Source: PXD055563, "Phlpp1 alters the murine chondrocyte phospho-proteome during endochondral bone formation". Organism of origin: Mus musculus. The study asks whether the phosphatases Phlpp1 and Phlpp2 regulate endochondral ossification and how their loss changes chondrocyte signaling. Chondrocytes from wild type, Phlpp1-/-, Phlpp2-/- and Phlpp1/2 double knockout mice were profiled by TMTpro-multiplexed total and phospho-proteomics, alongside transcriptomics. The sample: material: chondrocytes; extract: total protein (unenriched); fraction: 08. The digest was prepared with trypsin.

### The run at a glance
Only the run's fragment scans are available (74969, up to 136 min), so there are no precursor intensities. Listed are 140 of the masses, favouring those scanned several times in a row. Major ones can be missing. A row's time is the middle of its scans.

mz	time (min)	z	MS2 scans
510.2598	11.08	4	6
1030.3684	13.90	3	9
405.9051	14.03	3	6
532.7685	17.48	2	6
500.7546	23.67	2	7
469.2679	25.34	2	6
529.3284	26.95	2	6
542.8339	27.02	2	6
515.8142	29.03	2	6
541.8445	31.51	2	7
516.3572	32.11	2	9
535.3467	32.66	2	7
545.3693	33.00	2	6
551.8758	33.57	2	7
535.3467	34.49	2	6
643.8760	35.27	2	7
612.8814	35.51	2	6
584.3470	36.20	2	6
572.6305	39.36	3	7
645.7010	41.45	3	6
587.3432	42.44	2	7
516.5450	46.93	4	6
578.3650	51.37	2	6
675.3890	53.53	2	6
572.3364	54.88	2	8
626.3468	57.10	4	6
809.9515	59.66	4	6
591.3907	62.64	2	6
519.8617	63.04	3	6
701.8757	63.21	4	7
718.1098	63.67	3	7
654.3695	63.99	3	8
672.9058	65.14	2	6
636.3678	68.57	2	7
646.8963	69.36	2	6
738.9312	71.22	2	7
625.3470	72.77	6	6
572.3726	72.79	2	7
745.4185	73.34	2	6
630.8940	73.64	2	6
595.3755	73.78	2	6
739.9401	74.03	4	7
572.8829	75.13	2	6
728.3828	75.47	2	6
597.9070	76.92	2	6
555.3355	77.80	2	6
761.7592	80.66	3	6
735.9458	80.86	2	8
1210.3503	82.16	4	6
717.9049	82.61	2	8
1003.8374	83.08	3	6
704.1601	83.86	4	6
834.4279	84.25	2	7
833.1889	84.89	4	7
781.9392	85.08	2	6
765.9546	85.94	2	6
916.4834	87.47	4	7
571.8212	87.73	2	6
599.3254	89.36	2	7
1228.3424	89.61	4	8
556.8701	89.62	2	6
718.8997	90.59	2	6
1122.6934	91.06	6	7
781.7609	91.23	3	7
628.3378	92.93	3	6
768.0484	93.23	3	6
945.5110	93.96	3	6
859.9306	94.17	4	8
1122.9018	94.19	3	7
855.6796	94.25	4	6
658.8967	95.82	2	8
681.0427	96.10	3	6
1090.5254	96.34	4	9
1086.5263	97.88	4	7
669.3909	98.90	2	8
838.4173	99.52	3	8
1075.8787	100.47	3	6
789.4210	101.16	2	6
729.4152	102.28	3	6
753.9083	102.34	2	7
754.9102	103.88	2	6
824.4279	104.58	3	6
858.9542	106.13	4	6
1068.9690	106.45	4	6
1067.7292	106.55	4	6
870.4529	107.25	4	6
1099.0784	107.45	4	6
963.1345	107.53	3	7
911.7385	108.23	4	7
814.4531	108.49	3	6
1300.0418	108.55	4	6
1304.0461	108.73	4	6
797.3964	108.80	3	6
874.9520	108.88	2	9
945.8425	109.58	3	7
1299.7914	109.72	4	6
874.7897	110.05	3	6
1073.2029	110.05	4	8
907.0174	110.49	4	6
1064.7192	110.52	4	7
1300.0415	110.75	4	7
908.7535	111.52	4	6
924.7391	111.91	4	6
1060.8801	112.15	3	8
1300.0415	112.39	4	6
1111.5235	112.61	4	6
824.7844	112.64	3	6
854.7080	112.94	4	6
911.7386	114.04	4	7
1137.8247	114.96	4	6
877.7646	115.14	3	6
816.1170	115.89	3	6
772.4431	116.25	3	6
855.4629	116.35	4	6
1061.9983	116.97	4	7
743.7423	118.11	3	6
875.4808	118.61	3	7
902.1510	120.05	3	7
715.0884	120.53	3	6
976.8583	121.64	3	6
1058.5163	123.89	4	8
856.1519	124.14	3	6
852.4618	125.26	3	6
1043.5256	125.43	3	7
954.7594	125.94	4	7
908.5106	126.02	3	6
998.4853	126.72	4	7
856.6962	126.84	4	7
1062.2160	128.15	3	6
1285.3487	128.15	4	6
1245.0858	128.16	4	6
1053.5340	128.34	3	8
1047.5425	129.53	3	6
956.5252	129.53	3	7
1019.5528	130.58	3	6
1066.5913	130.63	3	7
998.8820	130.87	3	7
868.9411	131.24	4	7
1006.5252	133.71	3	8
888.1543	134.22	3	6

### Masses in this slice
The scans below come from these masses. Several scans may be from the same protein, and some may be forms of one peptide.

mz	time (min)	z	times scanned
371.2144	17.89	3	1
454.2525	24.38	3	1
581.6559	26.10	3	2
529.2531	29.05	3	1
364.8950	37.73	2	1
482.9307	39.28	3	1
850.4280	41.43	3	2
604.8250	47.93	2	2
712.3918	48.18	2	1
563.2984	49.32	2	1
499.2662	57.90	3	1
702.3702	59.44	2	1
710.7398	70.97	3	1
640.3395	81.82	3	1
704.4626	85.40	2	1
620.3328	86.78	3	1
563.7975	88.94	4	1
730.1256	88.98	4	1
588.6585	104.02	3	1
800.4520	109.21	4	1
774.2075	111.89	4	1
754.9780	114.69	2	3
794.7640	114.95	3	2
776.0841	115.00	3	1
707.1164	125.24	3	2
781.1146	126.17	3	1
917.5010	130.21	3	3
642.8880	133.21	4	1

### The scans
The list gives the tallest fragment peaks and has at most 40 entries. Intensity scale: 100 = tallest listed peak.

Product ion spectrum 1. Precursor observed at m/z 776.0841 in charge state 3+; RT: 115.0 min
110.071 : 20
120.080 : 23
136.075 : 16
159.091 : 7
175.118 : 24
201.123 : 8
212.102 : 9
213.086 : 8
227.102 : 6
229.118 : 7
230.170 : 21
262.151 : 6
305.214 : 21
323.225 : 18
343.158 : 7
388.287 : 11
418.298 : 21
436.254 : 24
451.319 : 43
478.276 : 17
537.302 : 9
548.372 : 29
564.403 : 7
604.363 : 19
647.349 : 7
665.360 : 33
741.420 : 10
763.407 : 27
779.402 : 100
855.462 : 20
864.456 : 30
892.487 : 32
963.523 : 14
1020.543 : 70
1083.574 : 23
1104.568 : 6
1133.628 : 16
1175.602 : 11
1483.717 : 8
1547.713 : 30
Interpretation: [+304.2071]-MTQNIETALGVTGVEGVFR
Reliability: 0.99
Lower-ranked matches: none
Peaks accounted for: 175.12 [y1+ +R], 478.28 [y4+ +GVF], 763.41 [y7+ +GVE], 864.46 [y8+ +T], 963.52 [y9+ +V], 1020.54 [y10+ +G], 1133.63 [y11+ +L], 436.25 [b1+ +[+304.2071]-M], 537.30 [b2+ +T], 665.36 [b3+ +Q], 779.40 [b4+ +N], 892.49 [b5+ +I], 647.35 [b3-H2O+], 1104.57 [b7-H2O+], 1175.60 [b8-H2O+], 201.12 [internal-VT], 229.12 [internal-VE], 343.16 [internal-GVEG], 120.08 [immonium F], 305.21 [intact tag]

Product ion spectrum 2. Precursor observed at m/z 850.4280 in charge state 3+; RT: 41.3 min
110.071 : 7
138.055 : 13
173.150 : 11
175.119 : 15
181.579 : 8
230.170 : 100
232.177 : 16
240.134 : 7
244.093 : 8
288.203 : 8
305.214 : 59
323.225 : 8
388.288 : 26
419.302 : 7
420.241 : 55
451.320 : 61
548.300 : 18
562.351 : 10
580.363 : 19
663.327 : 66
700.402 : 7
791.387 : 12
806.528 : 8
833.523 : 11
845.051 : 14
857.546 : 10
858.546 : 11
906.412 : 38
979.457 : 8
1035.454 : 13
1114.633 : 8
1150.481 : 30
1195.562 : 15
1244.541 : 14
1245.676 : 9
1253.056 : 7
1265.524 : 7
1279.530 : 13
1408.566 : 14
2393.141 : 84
Interpretation: [+304.2071]-DQDQDEDEEEK[+304.2071]EK[+304.2071]
Reliability: 0.99
Lower-ranked matches: none
Peaks accounted for: 451.32 [y1+ +K[+304.2071]], 580.36 [y2+ +E], 700.40 [y6++], 420.24 [b1+ +[+304.2071]-D], 548.30 [b2+ +Q], 663.33 [b3+ +D], 791.39 [b4+ +Q], 906.41 [b5+ +D], 1035.45 [b6+ +E], 1150.48 [b7+ +D], 1279.53 [b8+ +E], 1408.57 [b9+ +E], 562.35 [y2-H2O+], 244.09 [internal-QD], 305.21 [intact tag]

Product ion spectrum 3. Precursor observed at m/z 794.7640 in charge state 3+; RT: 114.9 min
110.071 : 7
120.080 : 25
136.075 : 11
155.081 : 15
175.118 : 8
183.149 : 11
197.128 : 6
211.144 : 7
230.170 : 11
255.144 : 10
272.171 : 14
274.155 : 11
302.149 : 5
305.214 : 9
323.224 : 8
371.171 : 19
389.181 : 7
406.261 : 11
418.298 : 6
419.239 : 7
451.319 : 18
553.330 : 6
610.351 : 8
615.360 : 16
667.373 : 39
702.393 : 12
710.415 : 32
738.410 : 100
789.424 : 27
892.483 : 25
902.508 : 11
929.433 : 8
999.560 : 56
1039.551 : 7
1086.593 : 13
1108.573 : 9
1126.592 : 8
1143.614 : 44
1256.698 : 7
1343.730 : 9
Interpretation: [+304.2071]-TFGGAPGFSLGSPLSSPVFPR
Reliability: 0.99
Lower-ranked matches: none
Peaks accounted for: 175.12 [y1+ +R], 272.17 [y2+ +P], 419.24 [y3+ +F], 615.36 [y5+ +PV], 702.39 [y6+ +S], 789.42 [y7+ +S], 902.51 [y8+ +L], 999.56 [y9+ +P], 1086.59 [y10+ +S], 1143.61 [y11+ +G], 1256.70 [y12+ +L], 1343.73 [y13+ +S], 406.26 [b1+ +[+304.2071]-T], 553.33 [b2+ +F], 610.35 [b3+ +G], 667.37 [b4+ +G], 738.41 [b5+ +A], 892.48 [b7+ +PG], 1039.55 [b8+ +F], 1126.59 [b9+ +S], 255.14 [y2-NH3+], 1108.57 [b9-H2O+], 710.42 [a5+], 155.08 [internal-PG], 183.15 [internal-PL-CO], 197.13 [internal-PV], 211.14 [internal-PL], 302.15 [internal-PGF], 389.18 [internal-PGFS], 120.08 [immonium F], 305.21 [intact tag]

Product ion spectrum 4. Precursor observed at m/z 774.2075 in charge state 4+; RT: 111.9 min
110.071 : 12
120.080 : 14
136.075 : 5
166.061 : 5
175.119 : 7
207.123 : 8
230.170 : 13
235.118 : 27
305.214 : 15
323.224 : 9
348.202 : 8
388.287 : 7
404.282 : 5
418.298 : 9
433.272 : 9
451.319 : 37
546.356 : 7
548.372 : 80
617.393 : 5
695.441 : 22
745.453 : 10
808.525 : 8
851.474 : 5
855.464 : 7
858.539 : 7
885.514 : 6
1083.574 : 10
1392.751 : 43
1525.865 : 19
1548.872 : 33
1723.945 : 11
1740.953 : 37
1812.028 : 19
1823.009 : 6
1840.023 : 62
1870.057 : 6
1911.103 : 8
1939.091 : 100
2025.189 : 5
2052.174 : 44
Interpretation: [+304.2071]-QLAQLLEGRPDQSVVIPHLFPK[+304.2071]
Reliability: 0.99
Lower-ranked matches: none
Peaks accounted for: 451.32 [y1+ +K[+304.2071]], 548.37 [y2+ +P], 695.44 [y3+ +F], 808.53 [y4+ +L], 433.27 [b1+ +[+304.2071]-Q], 546.36 [b2+ +L], 617.39 [b3+ +A], 745.45 [b4+ +Q], 858.54 [b5+ +L], 1525.87 [b11+], 1740.95 [b13+ +QS], 1840.02 [b14+ +V], 1939.09 [b15+ +V], 2052.17 [b16+ +I], 1823.01 [b14-NH3+], 1812.03 [a14+], 1911.10 [a15+], 207.12 [internal-PH-CO], 235.12 [internal-PH], 348.20 [internal-IPH], 110.07 [immonium H], 120.08 [immonium F], 305.21 [intact tag]

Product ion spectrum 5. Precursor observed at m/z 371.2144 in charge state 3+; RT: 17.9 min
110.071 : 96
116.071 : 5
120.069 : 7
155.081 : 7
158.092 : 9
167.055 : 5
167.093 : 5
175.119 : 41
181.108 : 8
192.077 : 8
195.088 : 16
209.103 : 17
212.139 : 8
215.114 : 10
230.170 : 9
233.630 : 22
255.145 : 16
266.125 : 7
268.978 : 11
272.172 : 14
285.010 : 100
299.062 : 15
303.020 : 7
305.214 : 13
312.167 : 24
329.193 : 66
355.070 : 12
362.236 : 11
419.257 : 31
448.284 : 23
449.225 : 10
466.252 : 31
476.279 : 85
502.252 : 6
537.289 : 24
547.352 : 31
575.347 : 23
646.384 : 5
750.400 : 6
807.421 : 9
Interpretation: [+304.2071]-GGGVAHGPR
Reliability: 0.99
Lower-ranked matches: none
Peaks accounted for: 175.12 [y1+ +R], 272.17 [y2+ +P], 329.19 [y3+ +G], 466.25 [y4+ +H], 233.63 [y4++], 537.29 [y5+ +A], 750.40 [y8+ +GGV], 362.24 [b1+ +[+304.2071]-G], 419.26 [b2+ +G], 476.28 [b3+ +G], 575.35 [b4+ +V], 646.38 [b5+ +A], 158.09 [y1-NH3+], 255.15 [y2-NH3+], 312.17 [y3-NH3+], 449.23 [y4-NH3+], 448.28 [a3+], 547.35 [a4+], 155.08 [internal-GP], 167.09 [internal-HG-CO], 181.11 [internal-AH-CO], 195.09 [internal-HG], 209.10 [internal-AH], 266.13 [internal-AHG], 110.07 [immonium H], 305.21 [intact tag]

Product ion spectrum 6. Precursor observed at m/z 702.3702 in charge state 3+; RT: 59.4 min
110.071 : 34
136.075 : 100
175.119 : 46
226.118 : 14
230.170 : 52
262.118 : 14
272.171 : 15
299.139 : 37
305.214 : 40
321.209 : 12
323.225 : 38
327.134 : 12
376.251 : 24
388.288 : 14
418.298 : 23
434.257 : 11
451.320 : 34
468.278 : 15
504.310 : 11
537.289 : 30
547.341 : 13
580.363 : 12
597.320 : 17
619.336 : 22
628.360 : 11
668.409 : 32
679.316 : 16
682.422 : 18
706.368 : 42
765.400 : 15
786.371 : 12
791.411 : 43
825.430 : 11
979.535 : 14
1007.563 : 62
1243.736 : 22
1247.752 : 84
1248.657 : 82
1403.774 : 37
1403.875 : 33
Interpretation: [+304.2071]-AQDSYQTPQNPSIVPR
Reliability: 0.99
Lower-ranked matches: none
Peaks accounted for: 175.12 [y1+ +R], 272.17 [y2+ +P], 668.41 [y6+], 1007.56 [y9+ +PQN], 376.25 [b1+ +[+304.2071]-A], 504.31 [b2+ +Q], 619.34 [b3+ +D], 706.37 [b4+ +S], 136.08 [immonium Y], 305.21 [intact tag]

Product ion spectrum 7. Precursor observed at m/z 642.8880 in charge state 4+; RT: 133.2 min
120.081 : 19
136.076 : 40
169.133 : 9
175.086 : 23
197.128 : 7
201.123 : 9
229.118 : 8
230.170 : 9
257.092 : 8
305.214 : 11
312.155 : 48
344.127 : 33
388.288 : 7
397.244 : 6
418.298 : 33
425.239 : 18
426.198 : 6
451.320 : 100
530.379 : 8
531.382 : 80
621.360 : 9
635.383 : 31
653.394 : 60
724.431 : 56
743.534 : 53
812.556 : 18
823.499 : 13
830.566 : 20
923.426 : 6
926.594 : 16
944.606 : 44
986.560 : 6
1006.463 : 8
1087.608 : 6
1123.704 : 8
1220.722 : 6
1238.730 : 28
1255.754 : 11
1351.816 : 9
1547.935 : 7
Interpretation: [+304.2071]-LLIVSNPVDILTYVAW[+15.9949]K[+304.2071]
Reliability: 0.90
Lower-ranked matches: none
Peaks accounted for: 451.32 [y1+ +K[+304.2071]], 653.39 [y2+ +W[+15.9949]], 724.43 [y3+ +A], 823.50 [y4+ +V], 986.56 [y5+ +Y], 1087.61 [y6+ +T], 418.30 [b1+ +[+304.2071]-L], 531.38 [b2+ +L], 743.53 [b4+ +IV], 830.57 [b5+ +S], 944.61 [b6+ +N], 1255.75 [b9+ +PVD], 635.38 [y2-H2O+], 812.56 [b5-H2O+], 926.59 [b6-H2O+], 1123.70 [b8-NH3+], 1238.73 [b9-NH3+], 1351.82 [b10-NH3+], 169.13 [internal-PV-CO], 197.13 [internal-PV], 201.12 [internal-DI-CO], 229.12 [internal-DI], 312.16 [internal-PVD], 425.24 [internal-PVDI], 426.20 [internal-NPVD], 136.08 [immonium Y], 305.21 [intact tag]

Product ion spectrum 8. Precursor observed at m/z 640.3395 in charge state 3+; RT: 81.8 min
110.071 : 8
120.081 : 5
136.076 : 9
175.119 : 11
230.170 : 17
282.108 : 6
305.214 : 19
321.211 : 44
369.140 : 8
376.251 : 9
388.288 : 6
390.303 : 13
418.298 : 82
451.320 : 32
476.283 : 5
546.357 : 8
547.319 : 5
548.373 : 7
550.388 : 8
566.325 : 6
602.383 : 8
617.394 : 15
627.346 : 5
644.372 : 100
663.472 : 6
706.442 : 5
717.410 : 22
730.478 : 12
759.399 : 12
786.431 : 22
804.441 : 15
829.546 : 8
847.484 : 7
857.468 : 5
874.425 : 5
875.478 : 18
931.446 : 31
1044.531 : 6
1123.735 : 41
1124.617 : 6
Interpretation: [+304.2071]-LPSDSALGDDPASLTR
Reliability: 0.99
Lower-ranked matches: none
Peaks accounted for: 175.12 [y1+ +R], 476.28 [y4+ +SLT], 547.32 [y5+ +A], 644.37 [y6+ +P], 759.40 [y7+ +D], 874.43 [y8+ +D], 931.45 [y9+ +G], 1044.53 [y10+ +L], 418.30 [b1+ +[+304.2071]-L], 602.38 [b3+ +PS], 717.41 [b4+ +D], 804.44 [b5+ +S], 875.48 [b6+ +A], 627.35 [y6-NH3+], 786.43 [b5-H2O+], 857.47 [b6-H2O+], 390.30 [a1+], 847.48 [a6+], 305.21 [intact tag]

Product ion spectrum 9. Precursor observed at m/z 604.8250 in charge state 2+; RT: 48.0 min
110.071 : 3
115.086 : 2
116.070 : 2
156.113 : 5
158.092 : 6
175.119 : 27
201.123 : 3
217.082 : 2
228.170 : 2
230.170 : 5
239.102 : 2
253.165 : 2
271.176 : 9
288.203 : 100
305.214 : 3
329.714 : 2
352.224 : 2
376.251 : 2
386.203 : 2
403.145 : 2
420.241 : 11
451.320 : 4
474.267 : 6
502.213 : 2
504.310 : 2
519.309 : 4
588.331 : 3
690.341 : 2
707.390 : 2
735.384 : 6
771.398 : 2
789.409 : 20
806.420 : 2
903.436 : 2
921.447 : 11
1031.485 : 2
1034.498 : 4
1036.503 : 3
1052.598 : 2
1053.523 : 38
Interpretation: [+304.2071]-DVSEADLR
Reliability: 0.99
Lower-ranked matches: none
Peaks accounted for: 175.12 [y1+ +R], 288.20 [y2+ +L], 474.27 [y4+ +AD], 690.34 [y6+ +SE], 789.41 [y7+ +V], 420.24 [b1+ +[+304.2071]-D], 519.31 [b2+ +V], 735.38 [b4+ +SE], 806.42 [b5+ +A], 921.45 [b6+ +D], 158.09 [y1-NH3+], 271.18 [y2-NH3+], 386.20 [y3-NH3+], 771.40 [y7-H2O+], 588.33 [b3-H2O+], 903.44 [b6-H2O+], 707.39 [a4+], 217.08 [internal-SE], 403.15 [internal-SEAD], 305.21 [intact tag]

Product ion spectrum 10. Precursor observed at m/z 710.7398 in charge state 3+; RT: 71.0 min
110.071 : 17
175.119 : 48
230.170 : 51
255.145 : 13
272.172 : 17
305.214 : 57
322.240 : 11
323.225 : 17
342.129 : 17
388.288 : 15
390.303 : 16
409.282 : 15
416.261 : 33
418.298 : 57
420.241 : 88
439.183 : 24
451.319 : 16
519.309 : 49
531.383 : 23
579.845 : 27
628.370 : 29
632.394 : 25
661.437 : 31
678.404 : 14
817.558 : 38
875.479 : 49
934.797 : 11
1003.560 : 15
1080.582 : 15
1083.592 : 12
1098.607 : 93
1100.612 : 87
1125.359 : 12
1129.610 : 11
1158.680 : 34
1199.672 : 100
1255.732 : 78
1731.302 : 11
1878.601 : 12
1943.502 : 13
Interpretation: [+304.2071]-DVIQDPPEDLK[+304.2071]PR
Reliability: 0.99
Lower-ranked matches: none
Peaks accounted for: 175.12 [y1+ +R], 272.17 [y2+ +P], 817.56 [y4+ +LK[+304.2071]], 409.28 [y4++], 1158.68 [y7+ +PED], 579.85 [y7++], 1255.73 [y8+ +P], 628.37 [y8++], 420.24 [b1+ +[+304.2071]-D], 519.31 [b2+ +V], 632.39 [b3+ +I], 875.48 [b5+ +QD], 255.15 [y2-NH3+], 342.13 [internal-PED], 439.18 [internal-DPPE], 305.21 [intact tag]

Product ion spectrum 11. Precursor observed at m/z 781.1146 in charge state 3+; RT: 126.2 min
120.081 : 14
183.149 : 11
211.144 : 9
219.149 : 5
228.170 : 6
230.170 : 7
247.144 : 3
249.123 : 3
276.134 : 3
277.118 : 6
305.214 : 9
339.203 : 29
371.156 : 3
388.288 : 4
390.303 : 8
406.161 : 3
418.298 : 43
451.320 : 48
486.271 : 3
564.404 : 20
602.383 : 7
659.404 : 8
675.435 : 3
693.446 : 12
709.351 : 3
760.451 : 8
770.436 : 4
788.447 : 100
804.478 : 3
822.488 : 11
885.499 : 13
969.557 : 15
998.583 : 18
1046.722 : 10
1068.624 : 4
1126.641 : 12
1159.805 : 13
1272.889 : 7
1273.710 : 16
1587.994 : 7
Interpretation: [+304.2071]-LPSGEPLQFVFEEIK[+304.2071]
Reliability: 0.99
Lower-ranked matches: none
Peaks accounted for: 451.32 [y1+ +K[+304.2071]], 564.40 [y2+ +I], 693.45 [y3+ +E], 822.49 [y4+ +E], 969.56 [y5+ +F], 1068.62 [y6+ +V], 418.30 [b1+ +[+304.2071]-L], 602.38 [b3+ +PS], 659.40 [b4+ +G], 788.45 [b5+ +E], 885.50 [b6+ +P], 998.58 [b7+ +L], 1126.64 [b8+ +Q], 1273.71 [b9+ +F], 675.44 [y3-H2O+], 804.48 [y4-H2O+], 770.44 [b5-H2O+], 390.30 [a1+], 760.45 [a5+], 183.15 [internal-PL-CO], 211.14 [internal-PL], 219.15 [internal-FV-CO], 247.14 [internal-FV], 249.12 [internal-FE-CO], 276.13 [internal-QF], 277.12 [internal-FE], 339.20 [internal-PLQ], 371.16 [internal-PSGE], 406.16 [internal-FEE], 486.27 [internal-PLQF], 120.08 [immonium F], 305.21 [intact tag]

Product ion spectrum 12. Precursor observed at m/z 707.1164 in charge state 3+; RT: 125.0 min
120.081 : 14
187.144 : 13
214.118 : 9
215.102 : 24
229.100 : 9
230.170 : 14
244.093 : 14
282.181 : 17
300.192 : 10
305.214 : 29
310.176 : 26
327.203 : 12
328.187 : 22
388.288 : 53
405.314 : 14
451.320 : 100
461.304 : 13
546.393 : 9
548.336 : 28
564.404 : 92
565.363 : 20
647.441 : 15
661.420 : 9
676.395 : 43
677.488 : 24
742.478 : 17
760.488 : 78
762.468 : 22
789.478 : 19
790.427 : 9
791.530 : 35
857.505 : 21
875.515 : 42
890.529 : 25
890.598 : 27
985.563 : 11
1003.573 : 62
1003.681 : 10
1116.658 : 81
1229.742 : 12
Interpretation: [+42.0106]-ATLK[+304.2071]DQLIVNLLK[+304.2071]
Reliability: 0.99
Lower-ranked matches: none
Peaks accounted for: 451.32 [y1+ +K[+304.2071]], 564.40 [y2+ +L], 677.49 [y3+ +L], 791.53 [y4+ +N], 890.60 [y5+ +V], 1003.68 [y6+ +I], 215.10 [b2+ +[+42.0106]-AT], 328.19 [b3+ +L], 760.49 [b4+ +K[+304.2071]], 875.52 [b5+ +D], 1003.57 [b6+ +Q], 1116.66 [b7+ +L], 1229.74 [b8+ +I], 546.39 [y2-H2O+], 310.18 [b3-H2O+], 742.48 [b4-H2O+], 857.51 [b5-H2O+], 985.56 [b6-H2O+], 300.19 [a3+], 214.12 [internal-VN], 244.09 [internal-DQ], 327.20 [internal-IVN], 548.34 [internal-K[+304.2071]D], 647.44 [internal-TLK[+304.2071]], 661.42 [internal-LK[+304.2071]D], 676.40 [internal-K[+304.2071]DQ], 762.47 [internal-TLK[+304.2071]D], 789.48 [internal-LK[+304.2071]DQ], 305.21 [intact tag]

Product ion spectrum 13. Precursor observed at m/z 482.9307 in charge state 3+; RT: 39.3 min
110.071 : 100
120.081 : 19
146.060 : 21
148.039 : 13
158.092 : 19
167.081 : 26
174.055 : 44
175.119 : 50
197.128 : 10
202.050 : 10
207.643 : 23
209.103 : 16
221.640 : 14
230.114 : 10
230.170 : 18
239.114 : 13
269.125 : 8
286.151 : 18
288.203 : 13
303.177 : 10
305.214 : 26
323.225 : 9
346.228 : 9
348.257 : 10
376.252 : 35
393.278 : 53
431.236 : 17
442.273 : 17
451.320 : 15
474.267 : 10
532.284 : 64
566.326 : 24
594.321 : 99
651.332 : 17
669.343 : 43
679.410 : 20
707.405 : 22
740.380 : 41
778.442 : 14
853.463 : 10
Interpretation: [+304.2071]-AW[+31.9898]IAHTQQR
Reliability: 0.90
Lower-ranked matches: none
Peaks accounted for: 175.12 [y1+ +R], 303.18 [y2+ +Q], 431.24 [y3+ +Q], 532.28 [y4+ +T], 669.34 [y5+ +H], 740.38 [y6+ +A], 853.46 [y7+ +I], 376.25 [b1+ +[+304.2071]-A], 594.32 [b2+ +W[+31.9898]], 707.41 [b3+ +I], 778.44 [b4+ +A], 158.09 [y1-NH3+], 286.15 [y2-NH3+], 651.33 [y5-H2O+], 348.26 [a1+], 566.33 [a2+], 679.41 [a3+], 209.10 [internal-AH], 230.11 [internal-TQ], 239.11 [internal-HT], 110.07 [immonium H], 305.21 [intact tag]

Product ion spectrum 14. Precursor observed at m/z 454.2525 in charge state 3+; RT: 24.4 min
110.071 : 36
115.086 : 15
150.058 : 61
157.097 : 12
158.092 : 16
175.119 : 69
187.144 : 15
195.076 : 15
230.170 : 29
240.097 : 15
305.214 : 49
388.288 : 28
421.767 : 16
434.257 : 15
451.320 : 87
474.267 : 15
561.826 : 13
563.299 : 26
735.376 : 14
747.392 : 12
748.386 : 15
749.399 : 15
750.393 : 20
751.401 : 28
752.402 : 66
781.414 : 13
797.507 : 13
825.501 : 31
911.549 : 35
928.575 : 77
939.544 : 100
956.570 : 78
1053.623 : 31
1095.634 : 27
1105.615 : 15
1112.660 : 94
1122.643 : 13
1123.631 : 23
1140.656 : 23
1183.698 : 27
Interpretation: [+304.2071]-RRPQNPSAM
Reliability: 0.98
Lower-ranked matches: none
Peaks accounted for: 150.06 [y1+ +M], 421.77 [b4++], 956.57 [b5+ +N], 1053.62 [b6+ +P], 1140.66 [b7+ +S], 825.50 [b4-NH3+], 939.54 [b5-NH3+], 1122.64 [b7-H2O+], 1123.63 [b7-NH3+], 561.83 [b7-H2O++], 928.58 [a5+], 1112.66 [a7+], 305.21 [intact tag]

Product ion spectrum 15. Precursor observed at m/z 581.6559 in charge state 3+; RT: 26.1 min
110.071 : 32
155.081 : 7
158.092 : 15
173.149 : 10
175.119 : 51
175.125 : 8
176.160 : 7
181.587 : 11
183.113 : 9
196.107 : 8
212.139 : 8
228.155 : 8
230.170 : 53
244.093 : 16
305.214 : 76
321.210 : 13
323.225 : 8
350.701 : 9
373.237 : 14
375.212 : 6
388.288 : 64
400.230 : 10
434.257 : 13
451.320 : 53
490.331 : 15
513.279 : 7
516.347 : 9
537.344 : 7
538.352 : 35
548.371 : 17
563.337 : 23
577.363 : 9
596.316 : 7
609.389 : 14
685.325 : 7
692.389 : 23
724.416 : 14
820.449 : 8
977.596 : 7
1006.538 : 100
Interpretation: K[+304.2071]GSDQAGADASK[+304.2071]
Reliability: 0.95
Lower-ranked matches: none
Peaks accounted for: 451.32 [y1+ +K[+304.2071]], 538.35 [y2+ +S], 609.39 [y3+ +A], 724.42 [y4+ +D], 490.33 [b2+ +K[+304.2071]G], 577.36 [b3+ +S], 692.39 [b4+ +D], 820.45 [b5+ +Q], 244.09 [internal-GAD], 305.21 [intact tag]

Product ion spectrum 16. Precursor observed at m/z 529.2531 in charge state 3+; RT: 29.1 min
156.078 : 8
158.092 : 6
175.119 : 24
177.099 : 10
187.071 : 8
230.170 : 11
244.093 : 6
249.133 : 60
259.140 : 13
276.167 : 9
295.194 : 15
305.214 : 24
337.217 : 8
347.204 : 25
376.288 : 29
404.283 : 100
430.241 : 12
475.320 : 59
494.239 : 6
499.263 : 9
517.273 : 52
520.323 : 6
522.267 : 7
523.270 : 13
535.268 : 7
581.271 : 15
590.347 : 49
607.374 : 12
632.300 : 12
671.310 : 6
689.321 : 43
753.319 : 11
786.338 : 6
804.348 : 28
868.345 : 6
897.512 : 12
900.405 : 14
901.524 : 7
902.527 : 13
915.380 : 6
Interpretation: [+304.2071]-VADQDGDSM[+15.9949]ATR
Reliability: 0.99
Lower-ranked matches: none
Peaks accounted for: 175.12 [y1+ +R], 276.17 [y2+ +T], 347.20 [y3+ +A], 494.24 [y4+ +M[+15.9949]], 581.27 [y5+ +S], 753.32 [y7+ +GD], 868.35 [y8+ +D], 404.28 [b1+ +[+304.2071]-V], 475.32 [b2+ +A], 590.35 [b3+ +D], 158.09 [y1-NH3+], 259.14 [y2-NH3+], 430.24 [y4-CH4SO+], 517.27 [y5-CH4SO+], 632.30 [y6-CH4SO+], 689.32 [y7-CH4SO+], 804.35 [y8-CH4SO+], 376.29 [a1+], 187.07 [internal-AD], 244.09 [internal-DQ], 305.21 [intact tag]

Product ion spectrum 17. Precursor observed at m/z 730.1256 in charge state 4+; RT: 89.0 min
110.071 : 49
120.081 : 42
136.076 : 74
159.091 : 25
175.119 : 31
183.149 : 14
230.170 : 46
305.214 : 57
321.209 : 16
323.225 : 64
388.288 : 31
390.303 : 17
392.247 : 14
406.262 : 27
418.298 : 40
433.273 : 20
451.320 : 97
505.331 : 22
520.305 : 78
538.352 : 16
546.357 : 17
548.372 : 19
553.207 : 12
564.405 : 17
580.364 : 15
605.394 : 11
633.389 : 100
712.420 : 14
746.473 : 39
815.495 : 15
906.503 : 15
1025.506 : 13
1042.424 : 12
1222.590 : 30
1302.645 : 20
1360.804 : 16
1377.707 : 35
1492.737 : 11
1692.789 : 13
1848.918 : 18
Interpretation: [+304.2071]-SQLLC[+57.0215]YGLWDHEEDRYPK[+304.2071]
Reliability: 0.99
Lower-ranked matches: none
Peaks accounted for: 451.32 [y1+ +K[+304.2071]], 548.37 [y2+ +P], 1377.71 [y8+], 1492.74 [y9+ +D], 1848.92 [y12+ +GLW], 392.25 [b1+ +[+304.2071]-S], 520.31 [b2+ +Q], 633.39 [b3+ +L], 746.47 [b4+ +L], 906.50 [b5+ +C[+57.0215]], 605.39 [a3+], 110.07 [immonium H], 136.08 [immonium Y], 159.09 [immonium W], 305.21 [intact tag]

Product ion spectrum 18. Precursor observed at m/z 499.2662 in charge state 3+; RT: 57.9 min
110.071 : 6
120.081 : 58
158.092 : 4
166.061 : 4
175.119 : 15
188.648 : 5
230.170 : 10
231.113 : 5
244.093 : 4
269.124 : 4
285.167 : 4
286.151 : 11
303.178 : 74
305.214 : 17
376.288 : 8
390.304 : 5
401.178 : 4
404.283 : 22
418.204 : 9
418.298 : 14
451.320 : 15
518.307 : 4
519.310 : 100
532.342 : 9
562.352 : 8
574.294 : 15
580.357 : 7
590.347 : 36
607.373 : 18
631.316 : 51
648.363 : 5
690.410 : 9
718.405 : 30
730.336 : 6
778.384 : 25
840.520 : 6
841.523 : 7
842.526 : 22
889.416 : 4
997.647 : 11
Interpretation: [+304.2071]-VDAQFGGVDQR
Reliability: 0.99
Lower-ranked matches: none
Peaks accounted for: 175.12 [y1+ +R], 303.18 [y2+ +Q], 418.20 [y3+ +D], 574.29 [y5+ +GV], 631.32 [y6+ +G], 778.38 [y7+ +F], 404.28 [b1+ +[+304.2071]-V], 519.31 [b2+ +D], 590.35 [b3+ +A], 718.41 [b4+ +Q], 158.09 [y1-NH3+], 285.17 [y2-H2O+], 286.15 [y2-NH3+], 401.18 [y3-NH3+], 889.42 [y8-NH3+], 376.29 [a1+], 562.35 [a3+], 690.41 [a4+], 244.09 [internal-DQ], 120.08 [immonium F], 305.21 [intact tag]

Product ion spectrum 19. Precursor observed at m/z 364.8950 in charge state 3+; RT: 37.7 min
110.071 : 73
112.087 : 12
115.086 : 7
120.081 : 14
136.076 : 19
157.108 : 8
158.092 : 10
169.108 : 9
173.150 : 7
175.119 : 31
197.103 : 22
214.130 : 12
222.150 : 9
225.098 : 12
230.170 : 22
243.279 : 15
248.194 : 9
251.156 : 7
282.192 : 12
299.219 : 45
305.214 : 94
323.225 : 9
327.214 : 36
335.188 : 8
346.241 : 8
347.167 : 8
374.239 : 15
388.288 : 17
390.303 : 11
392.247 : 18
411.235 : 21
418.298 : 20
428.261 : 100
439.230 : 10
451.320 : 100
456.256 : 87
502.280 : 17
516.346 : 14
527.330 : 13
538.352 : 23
Interpretation: RGLEVSK[+304.2071]
Reliability: 0.99
Lower-ranked matches: none
Peaks accounted for: 451.32 [y1+ +K[+304.2071]], 538.35 [y2+ +S], 214.13 [b2+ +RG], 327.21 [b3+ +L], 456.26 [b4+ +E], 197.10 [b2-NH3+], 439.23 [b4-NH3+], 299.22 [a3+], 428.26 [a4+], 112.09 [immonium R-NH3], 305.21 [intact tag]

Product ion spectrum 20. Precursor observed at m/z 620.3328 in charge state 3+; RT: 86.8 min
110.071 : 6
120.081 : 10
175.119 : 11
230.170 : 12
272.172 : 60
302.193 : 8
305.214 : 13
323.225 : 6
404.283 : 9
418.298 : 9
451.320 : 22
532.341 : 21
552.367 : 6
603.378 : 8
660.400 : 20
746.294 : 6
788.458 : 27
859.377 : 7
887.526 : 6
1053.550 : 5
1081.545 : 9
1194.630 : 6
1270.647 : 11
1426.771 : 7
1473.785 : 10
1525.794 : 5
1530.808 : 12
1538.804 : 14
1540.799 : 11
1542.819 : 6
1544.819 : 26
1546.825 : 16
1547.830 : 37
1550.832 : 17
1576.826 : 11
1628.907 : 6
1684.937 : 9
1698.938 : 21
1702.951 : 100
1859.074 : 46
Interpretation: [+304.2071]-LNAGQVLLDEDDPR
Reliability: 0.99
Lower-ranked matches: none
Peaks accounted for: 175.12 [y1+ +R], 272.17 [y2+ +P], 746.29 [y6+], 859.38 [y7+ +L], 418.30 [b1+ +[+304.2071]-L], 532.34 [b2+ +N], 603.38 [b3+ +A], 660.40 [b4+ +G], 788.46 [b5+ +Q], 887.53 [b6+ +V], 305.21 [intact tag]

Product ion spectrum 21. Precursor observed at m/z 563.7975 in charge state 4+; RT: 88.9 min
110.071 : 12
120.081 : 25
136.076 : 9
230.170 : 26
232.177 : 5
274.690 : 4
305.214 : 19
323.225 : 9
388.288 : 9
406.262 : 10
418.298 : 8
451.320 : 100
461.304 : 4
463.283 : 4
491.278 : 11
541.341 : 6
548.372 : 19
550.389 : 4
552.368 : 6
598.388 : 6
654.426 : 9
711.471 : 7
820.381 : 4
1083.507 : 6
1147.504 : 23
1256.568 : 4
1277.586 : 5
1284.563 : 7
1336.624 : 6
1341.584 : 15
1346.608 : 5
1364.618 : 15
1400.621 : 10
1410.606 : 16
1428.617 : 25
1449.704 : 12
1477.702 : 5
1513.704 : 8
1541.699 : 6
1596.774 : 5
Interpretation: [+304.2071]-GEM[+15.9949]MDLQHGSLFLK[+304.2071] with a sodium ion in place of a proton (+21.982 Da) (unlocalised)
Reliability: 0.45
Lower-ranked matches: [+304.2071]-GEMM[+15.9949]DLQHGSLFLK[+304.2071], carrying a sodium ion in place of a proton (+21.982 Da) at an undetermined site (0.40)
Peaks accounted for (first sequence): 451.32 [y1+ +K[+304.2071]], 711.47 [y3+ +FL], 491.28 [b2+ +[+304.2071]-GE], 1147.50 [b7+], 1284.56 [b8+ +H], 1341.58 [b9+ +G], 1428.62 [b10+ +S], 1541.70 [b11+ +L], 1083.51 [b7-CH4SO+], 1277.59 [b9-CH4SO+], 1364.62 [b10-CH4SO+], 1410.61 [b10-H2O+], 1477.70 [b11-CH4SO+], 463.28 [a2+], 1256.57 [a8+], 1400.62 [a10+], 1513.70 [a11+], 110.07 [immonium H], 120.08 [immonium F], 305.21 [intact tag]

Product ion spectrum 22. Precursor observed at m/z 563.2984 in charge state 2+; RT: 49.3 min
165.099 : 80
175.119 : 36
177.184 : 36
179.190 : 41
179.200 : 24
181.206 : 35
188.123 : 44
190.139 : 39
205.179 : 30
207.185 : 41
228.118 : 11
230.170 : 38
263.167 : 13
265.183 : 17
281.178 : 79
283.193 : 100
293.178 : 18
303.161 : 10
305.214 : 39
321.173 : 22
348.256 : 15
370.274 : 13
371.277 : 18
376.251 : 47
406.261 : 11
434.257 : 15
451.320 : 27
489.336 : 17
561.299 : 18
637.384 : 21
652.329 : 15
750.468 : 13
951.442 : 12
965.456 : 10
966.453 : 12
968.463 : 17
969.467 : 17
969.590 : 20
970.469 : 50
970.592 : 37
Interpretation: [+304.2071]-MESLGER
Reliability: 0.90
Lower-ranked matches: none
Peaks accounted for: 175.12 [y1+ +R], 561.30 [y5+], 652.33 [b3+ +[+304.2071]-MES], 305.21 [intact tag]

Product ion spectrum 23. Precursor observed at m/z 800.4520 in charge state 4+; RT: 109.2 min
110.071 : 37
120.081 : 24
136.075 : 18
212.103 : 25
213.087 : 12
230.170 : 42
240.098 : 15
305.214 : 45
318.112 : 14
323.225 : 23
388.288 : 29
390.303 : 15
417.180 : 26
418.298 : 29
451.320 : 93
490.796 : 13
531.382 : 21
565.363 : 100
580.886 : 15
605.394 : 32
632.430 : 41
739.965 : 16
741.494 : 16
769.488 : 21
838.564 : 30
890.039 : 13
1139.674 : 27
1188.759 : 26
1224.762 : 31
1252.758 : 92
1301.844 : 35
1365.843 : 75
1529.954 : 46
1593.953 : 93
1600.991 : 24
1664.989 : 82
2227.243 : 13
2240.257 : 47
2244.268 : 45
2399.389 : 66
Interpretation: [+304.2071]-K[+304.2071]TPM[+15.9949]GIILDALEQQEDNINK[+304.2071]
Reliability: 0.90
Lower-ranked matches: none
Peaks accounted for: 451.32 [y1+ +K[+304.2071]], 565.36 [y2+ +N], 838.56 [b2+ +[+304.2071]-K[+304.2071]T], 1139.67 [b5+ +PM[+15.9949]G], 1252.76 [b6+ +I], 1365.84 [b7+ +I], 739.97 [b8++ +L], 1593.95 [b9+ +D], 1664.99 [b10+ +A], 1188.76 [b6-CH4SO+], 1301.84 [b7-CH4SO+], 1529.95 [b9-CH4SO+], 1600.99 [b10-CH4SO+], 1224.76 [a6+], 305.21 [intact tag]

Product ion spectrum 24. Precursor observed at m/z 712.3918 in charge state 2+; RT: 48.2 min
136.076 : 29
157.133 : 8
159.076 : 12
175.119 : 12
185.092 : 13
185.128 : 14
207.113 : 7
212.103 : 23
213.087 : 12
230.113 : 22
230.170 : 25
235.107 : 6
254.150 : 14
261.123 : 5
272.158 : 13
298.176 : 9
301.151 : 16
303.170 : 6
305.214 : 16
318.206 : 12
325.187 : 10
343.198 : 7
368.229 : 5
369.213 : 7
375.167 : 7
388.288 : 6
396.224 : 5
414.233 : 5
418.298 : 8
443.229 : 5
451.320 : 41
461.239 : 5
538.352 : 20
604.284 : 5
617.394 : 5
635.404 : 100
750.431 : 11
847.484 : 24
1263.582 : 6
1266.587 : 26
Interpretation: LASAAYPDPSK[+304.2071]
Reliability: 0.99
Lower-ranked matches: none
Peaks accounted for: 451.32 [y1+ +K[+304.2071]], 538.35 [y2+ +S], 635.40 [y3+ +P], 750.43 [y4+ +D], 847.48 [y5+ +P], 185.13 [b2+ +LA], 272.16 [b3+ +S], 343.20 [b4+ +A], 414.23 [b5+ +A], 617.39 [y3-H2O+], 254.15 [b3-H2O+], 325.19 [b4-H2O+], 396.22 [b5-H2O+], 157.13 [a2+], 159.08 [internal-AS], 185.09 [internal-PS], 207.11 [internal-AY-CO], 212.10 [internal-ASA-H2O], 213.09 [internal-PD], 230.11 [internal-ASA], 235.11 [internal-AY], 261.12 [internal-YP], 301.15 [internal-ASAA], 136.08 [immonium Y], 305.21 [intact tag]

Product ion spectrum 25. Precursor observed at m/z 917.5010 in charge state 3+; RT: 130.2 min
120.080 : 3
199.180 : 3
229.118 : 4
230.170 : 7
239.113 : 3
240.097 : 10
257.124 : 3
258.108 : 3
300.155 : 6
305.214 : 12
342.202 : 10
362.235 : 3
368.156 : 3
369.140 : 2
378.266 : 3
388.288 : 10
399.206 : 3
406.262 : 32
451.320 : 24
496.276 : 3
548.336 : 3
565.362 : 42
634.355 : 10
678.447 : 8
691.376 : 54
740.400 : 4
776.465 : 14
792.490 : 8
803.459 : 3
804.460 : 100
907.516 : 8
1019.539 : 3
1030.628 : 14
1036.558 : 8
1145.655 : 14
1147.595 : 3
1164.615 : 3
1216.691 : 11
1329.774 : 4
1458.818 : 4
Against scan 23, the neutral mass is about 448.30 Da lighter. The peaks in common include that scan's y1+ and y2+. Moved by the same mass: scan 23's b5+ to 691.38 (b4+ here), b6+ to 804.46 (b5+ here), b9+ to 1145.66 (b8+ here), b10+ to 1216.69 (b9+ here).
Interpretation: [+304.2071]-TPMGIILDALEQQEDNINK[+304.2071]
Reliability: 0.99
Lower-ranked matches: none
Peaks accounted for: 451.32 [y1+ +K[+304.2071]], 565.36 [y2+ +N], 678.45 [y3+ +I], 792.49 [y4+ +N], 907.52 [y5+ +D], 1036.56 [y6+ +E], 1164.62 [y7+ +Q], 406.26 [b1+ +[+304.2071]-T], 634.36 [b3+ +PM], 691.38 [b4+ +G], 804.46 [b5+ +I], 1030.63 [b7+ +IL], 1145.66 [b8+ +D], 1216.69 [b9+ +A], 1329.77 [b10+ +L], 1458.82 [b11+ +E], 548.34 [y2-NH3+], 1019.54 [y6-NH3+], 1147.60 [y7-NH3+], 378.27 [a1+], 776.47 [a5+], 229.12 [internal-LD], 240.10 [internal-EQ-H2O], 257.12 [internal-QQ], 258.11 [internal-EQ], 300.16 [internal-LDA], 342.20 [internal-ILD], 399.21 [internal-PMGI], 305.21 [intact tag]

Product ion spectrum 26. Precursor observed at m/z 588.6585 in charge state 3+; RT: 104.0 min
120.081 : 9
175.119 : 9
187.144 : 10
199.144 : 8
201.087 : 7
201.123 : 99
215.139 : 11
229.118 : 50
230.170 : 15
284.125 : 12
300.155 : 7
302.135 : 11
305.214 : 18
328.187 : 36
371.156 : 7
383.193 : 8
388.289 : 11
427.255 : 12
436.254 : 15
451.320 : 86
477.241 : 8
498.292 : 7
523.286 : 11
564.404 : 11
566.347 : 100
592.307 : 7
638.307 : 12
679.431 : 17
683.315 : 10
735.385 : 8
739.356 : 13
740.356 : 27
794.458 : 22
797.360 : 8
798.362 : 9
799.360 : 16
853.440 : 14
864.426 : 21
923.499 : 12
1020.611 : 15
Interpretation: DIVVAETLEDLDK[+304.2071]
Reliability: 0.99
Lower-ranked matches: none
Peaks accounted for: 451.32 [y1+ +K[+304.2071]], 566.35 [y2+ +D], 679.43 [y3+ +L], 794.46 [y4+ +D], 923.50 [y5+ +E], 229.12 [b2+ +DI], 328.19 [b3+ +V], 427.26 [b4+ +V], 498.29 [b5+ +A], 201.12 [a2+], 187.14 [internal-TL-CO], 199.14 [internal-VV], 201.09 [internal-AE], 215.14 [internal-TL], 284.13 [internal-AET-H2O], 300.16 [internal-VAE], 302.14 [internal-AET], 305.21 [intact tag]

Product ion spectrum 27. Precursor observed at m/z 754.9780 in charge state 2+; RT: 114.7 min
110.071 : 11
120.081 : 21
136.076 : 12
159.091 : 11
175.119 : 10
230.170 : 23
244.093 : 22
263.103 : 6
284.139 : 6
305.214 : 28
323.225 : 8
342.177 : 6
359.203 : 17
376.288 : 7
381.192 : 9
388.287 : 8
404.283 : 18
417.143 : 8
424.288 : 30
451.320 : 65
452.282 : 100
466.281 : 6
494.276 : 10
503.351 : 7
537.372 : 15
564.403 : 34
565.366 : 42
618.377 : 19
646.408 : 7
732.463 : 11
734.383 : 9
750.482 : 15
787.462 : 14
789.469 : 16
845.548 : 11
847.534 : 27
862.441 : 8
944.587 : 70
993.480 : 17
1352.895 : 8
Interpretation: [+304.2071]-FIPPWLK[+304.2071]
Reliability: 0.99
Lower-ranked matches: none
Peaks accounted for: 451.32 [y1+ +K[+304.2071]], 564.40 [y2+ +L], 750.48 [y3+ +W], 847.53 [y4+ +P], 944.59 [y5+ +P], 452.28 [b1+ +[+304.2071]-F], 565.37 [b2+ +I], 424.29 [a1+], 537.37 [a2+], 284.14 [internal-PW], 381.19 [internal-PPW], 494.28 [internal-IPPW], 120.08 [immonium F], 159.09 [immonium W], 305.21 [intact tag]

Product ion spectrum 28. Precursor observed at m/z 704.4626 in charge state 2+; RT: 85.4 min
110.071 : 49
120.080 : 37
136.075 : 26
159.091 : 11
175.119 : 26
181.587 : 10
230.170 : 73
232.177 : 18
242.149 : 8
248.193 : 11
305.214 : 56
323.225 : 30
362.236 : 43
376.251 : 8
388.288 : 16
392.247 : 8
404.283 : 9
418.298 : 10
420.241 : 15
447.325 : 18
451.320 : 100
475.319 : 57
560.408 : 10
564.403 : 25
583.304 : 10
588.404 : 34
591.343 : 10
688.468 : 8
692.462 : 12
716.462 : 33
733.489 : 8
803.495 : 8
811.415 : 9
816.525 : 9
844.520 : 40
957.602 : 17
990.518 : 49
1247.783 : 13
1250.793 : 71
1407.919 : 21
Interpretation: [+304.2071]-GLLQQIK[+304.2071]
Reliability: 0.99
Lower-ranked matches: none
Peaks accounted for: 451.32 [y1+ +K[+304.2071]], 564.40 [y2+ +I], 692.46 [y3+ +Q], 362.24 [b1+ +[+304.2071]-G], 475.32 [b2+ +L], 588.40 [b3+ +L], 716.46 [b4+ +Q], 844.52 [b5+ +Q], 957.60 [b6+ +I], 803.50 [y4-NH3+], 447.33 [a2+], 560.41 [a3+], 688.47 [a4+], 816.53 [a5+], 1407.92 [precursor+], 305.21 [intact tag]

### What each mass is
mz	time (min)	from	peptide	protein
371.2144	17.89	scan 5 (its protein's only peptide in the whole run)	[+304.2071]-GGGVAHGPR	Mrpl4 (rests on one peptide)
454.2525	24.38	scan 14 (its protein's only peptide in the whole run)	[+304.2071]-RRPQNPSAM	Hm13 (rests on one peptide)
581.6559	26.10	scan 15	K[+304.2071]GSDQAGADASK[+304.2071]	Epb41l2
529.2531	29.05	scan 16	[+304.2071]-VADQDGDSM[+15.9949]ATR	Rcn3
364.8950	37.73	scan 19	RGLEVSK[+304.2071]	Coro1b
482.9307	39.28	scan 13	[+304.2071]-AW[+31.9898]IAHTQQR	Rcn3
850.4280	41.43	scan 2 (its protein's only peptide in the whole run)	[+304.2071]-DQDQDEDEEEK[+304.2071]EK[+304.2071]	Gtf2f1 (rests on one peptide)
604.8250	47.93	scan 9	[+304.2071]-DVSEADLR	Arhgap5
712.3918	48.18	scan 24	LASAAYPDPSK[+304.2071]	Yars1
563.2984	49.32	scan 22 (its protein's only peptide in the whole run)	[+304.2071]-MESLGER	Gls (rests on one peptide)
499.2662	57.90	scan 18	[+304.2071]-VDAQFGGVDQR	Yars1
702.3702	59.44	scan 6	[+304.2071]-AQDSYQTPQNPSIVPR	Smg1
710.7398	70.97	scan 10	[+304.2071]-DVIQDPPEDLK[+304.2071]PR	Piezo1
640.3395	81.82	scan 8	[+304.2071]-LPSDSALGDDPASLTR	Mgat1
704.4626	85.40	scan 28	[+304.2071]-GLLQQIK[+304.2071]	Mgat1
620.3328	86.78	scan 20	[+304.2071]-LNAGQVLLDEDDPR	Smg1
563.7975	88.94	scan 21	[+304.2071]-GEM[+15.9949]MDLQHGSLFLK[+304.2071] with a sodium ion in place of a proton (+21.982 Da); the site is not settled (site uncertain)	Ldha
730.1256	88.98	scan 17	[+304.2071]-SQLLC[+57.0215]YGLWDHEEDRYPK[+304.2071]	Piezo1
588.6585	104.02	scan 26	DIVVAETLEDLDK[+304.2071]	Rcn3
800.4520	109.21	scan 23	[+304.2071]-K[+304.2071]TPM[+15.9949]GIILDALEQQEDNINK[+304.2071]	Arl6ip5
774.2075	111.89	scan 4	[+304.2071]-QLAQLLEGRPDQSVVIPHLFPK[+304.2071]	Piezo1
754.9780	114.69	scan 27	[+304.2071]-FIPPWLK[+304.2071]	Epb41l2
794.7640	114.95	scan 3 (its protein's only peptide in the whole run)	[+304.2071]-TFGGAPGFSLGSPLSSPVFPR	Des (rests on one peptide)
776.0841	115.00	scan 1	[+304.2071]-MTQNIETALGVTGVEGVFR	Smg1
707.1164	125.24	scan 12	[+42.0106]-ATLK[+304.2071]DQLIVNLLK[+304.2071]	Ldha
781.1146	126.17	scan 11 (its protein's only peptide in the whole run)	[+304.2071]-LPSGEPLQFVFEEIK[+304.2071]	Selenon (rests on one peptide)
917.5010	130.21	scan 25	[+304.2071]-TPMGIILDALEQQEDNINK[+304.2071]	Arl6ip5
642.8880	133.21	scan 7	[+304.2071]-LLIVSNPVDILTYVAW[+15.9949]K[+304.2071]	Ldha

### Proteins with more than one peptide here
- Scans 1, 6 and 20: 3 peptides of Serine/threonine-protein kinase SMG1 (Smg1, Q8BKX6). These scans cover residues 1755-1768, 2231-2246 and 2373-2391 of its 3658 residues.
- Scans 4, 10 and 17: 3 peptides of Piezo-type mechanosensitive ion channel component 1 (Piezo1, E2JF22). These scans cover residues 1798-1815, 1869-1881 and 2353-2374 of its 2547 residues.
- Scans 7, 12 and 21: 3 peptides of L-lactate dehydrogenase A chain (Ldha, P06151). These scans cover residues 2-14, 60-73 and 133-149 of its 332 residues.
- Scans 8 and 28: 2 peptides of Alpha-1,3-mannosyl-glycoprotein 2-beta-N-acetylglucosaminyltransferase (Mgat1, P27808). These scans cover residues 37-52 and 70-76 of its 447 residues.
- Scans 13, 16 and 26: 3 peptides of Reticulocalbin-3 (Rcn3, Q8BH97). These scans cover residues 104-112, 174-185 and 202-214 of its 328 residues.
- Scans 15 and 27: 2 peptides of Band 4.1-like protein 2 (Epb41l2, O70318). These scans cover residues 13-24 and 76-82 of its 988 residues.
- Scans 18 and 24: 2 peptides of Tyrosine--tRNA ligase, cytoplasmic (Yars1, Q91WQ3). These scans cover residues 179-189 and 336-346 of its 528 residues.
- Scans 23 and 25: 2 peptides of PRA1 family protein 3 (Arl6ip5, Q8R5J9). These scans cover residues 159-178 of its 188 residues.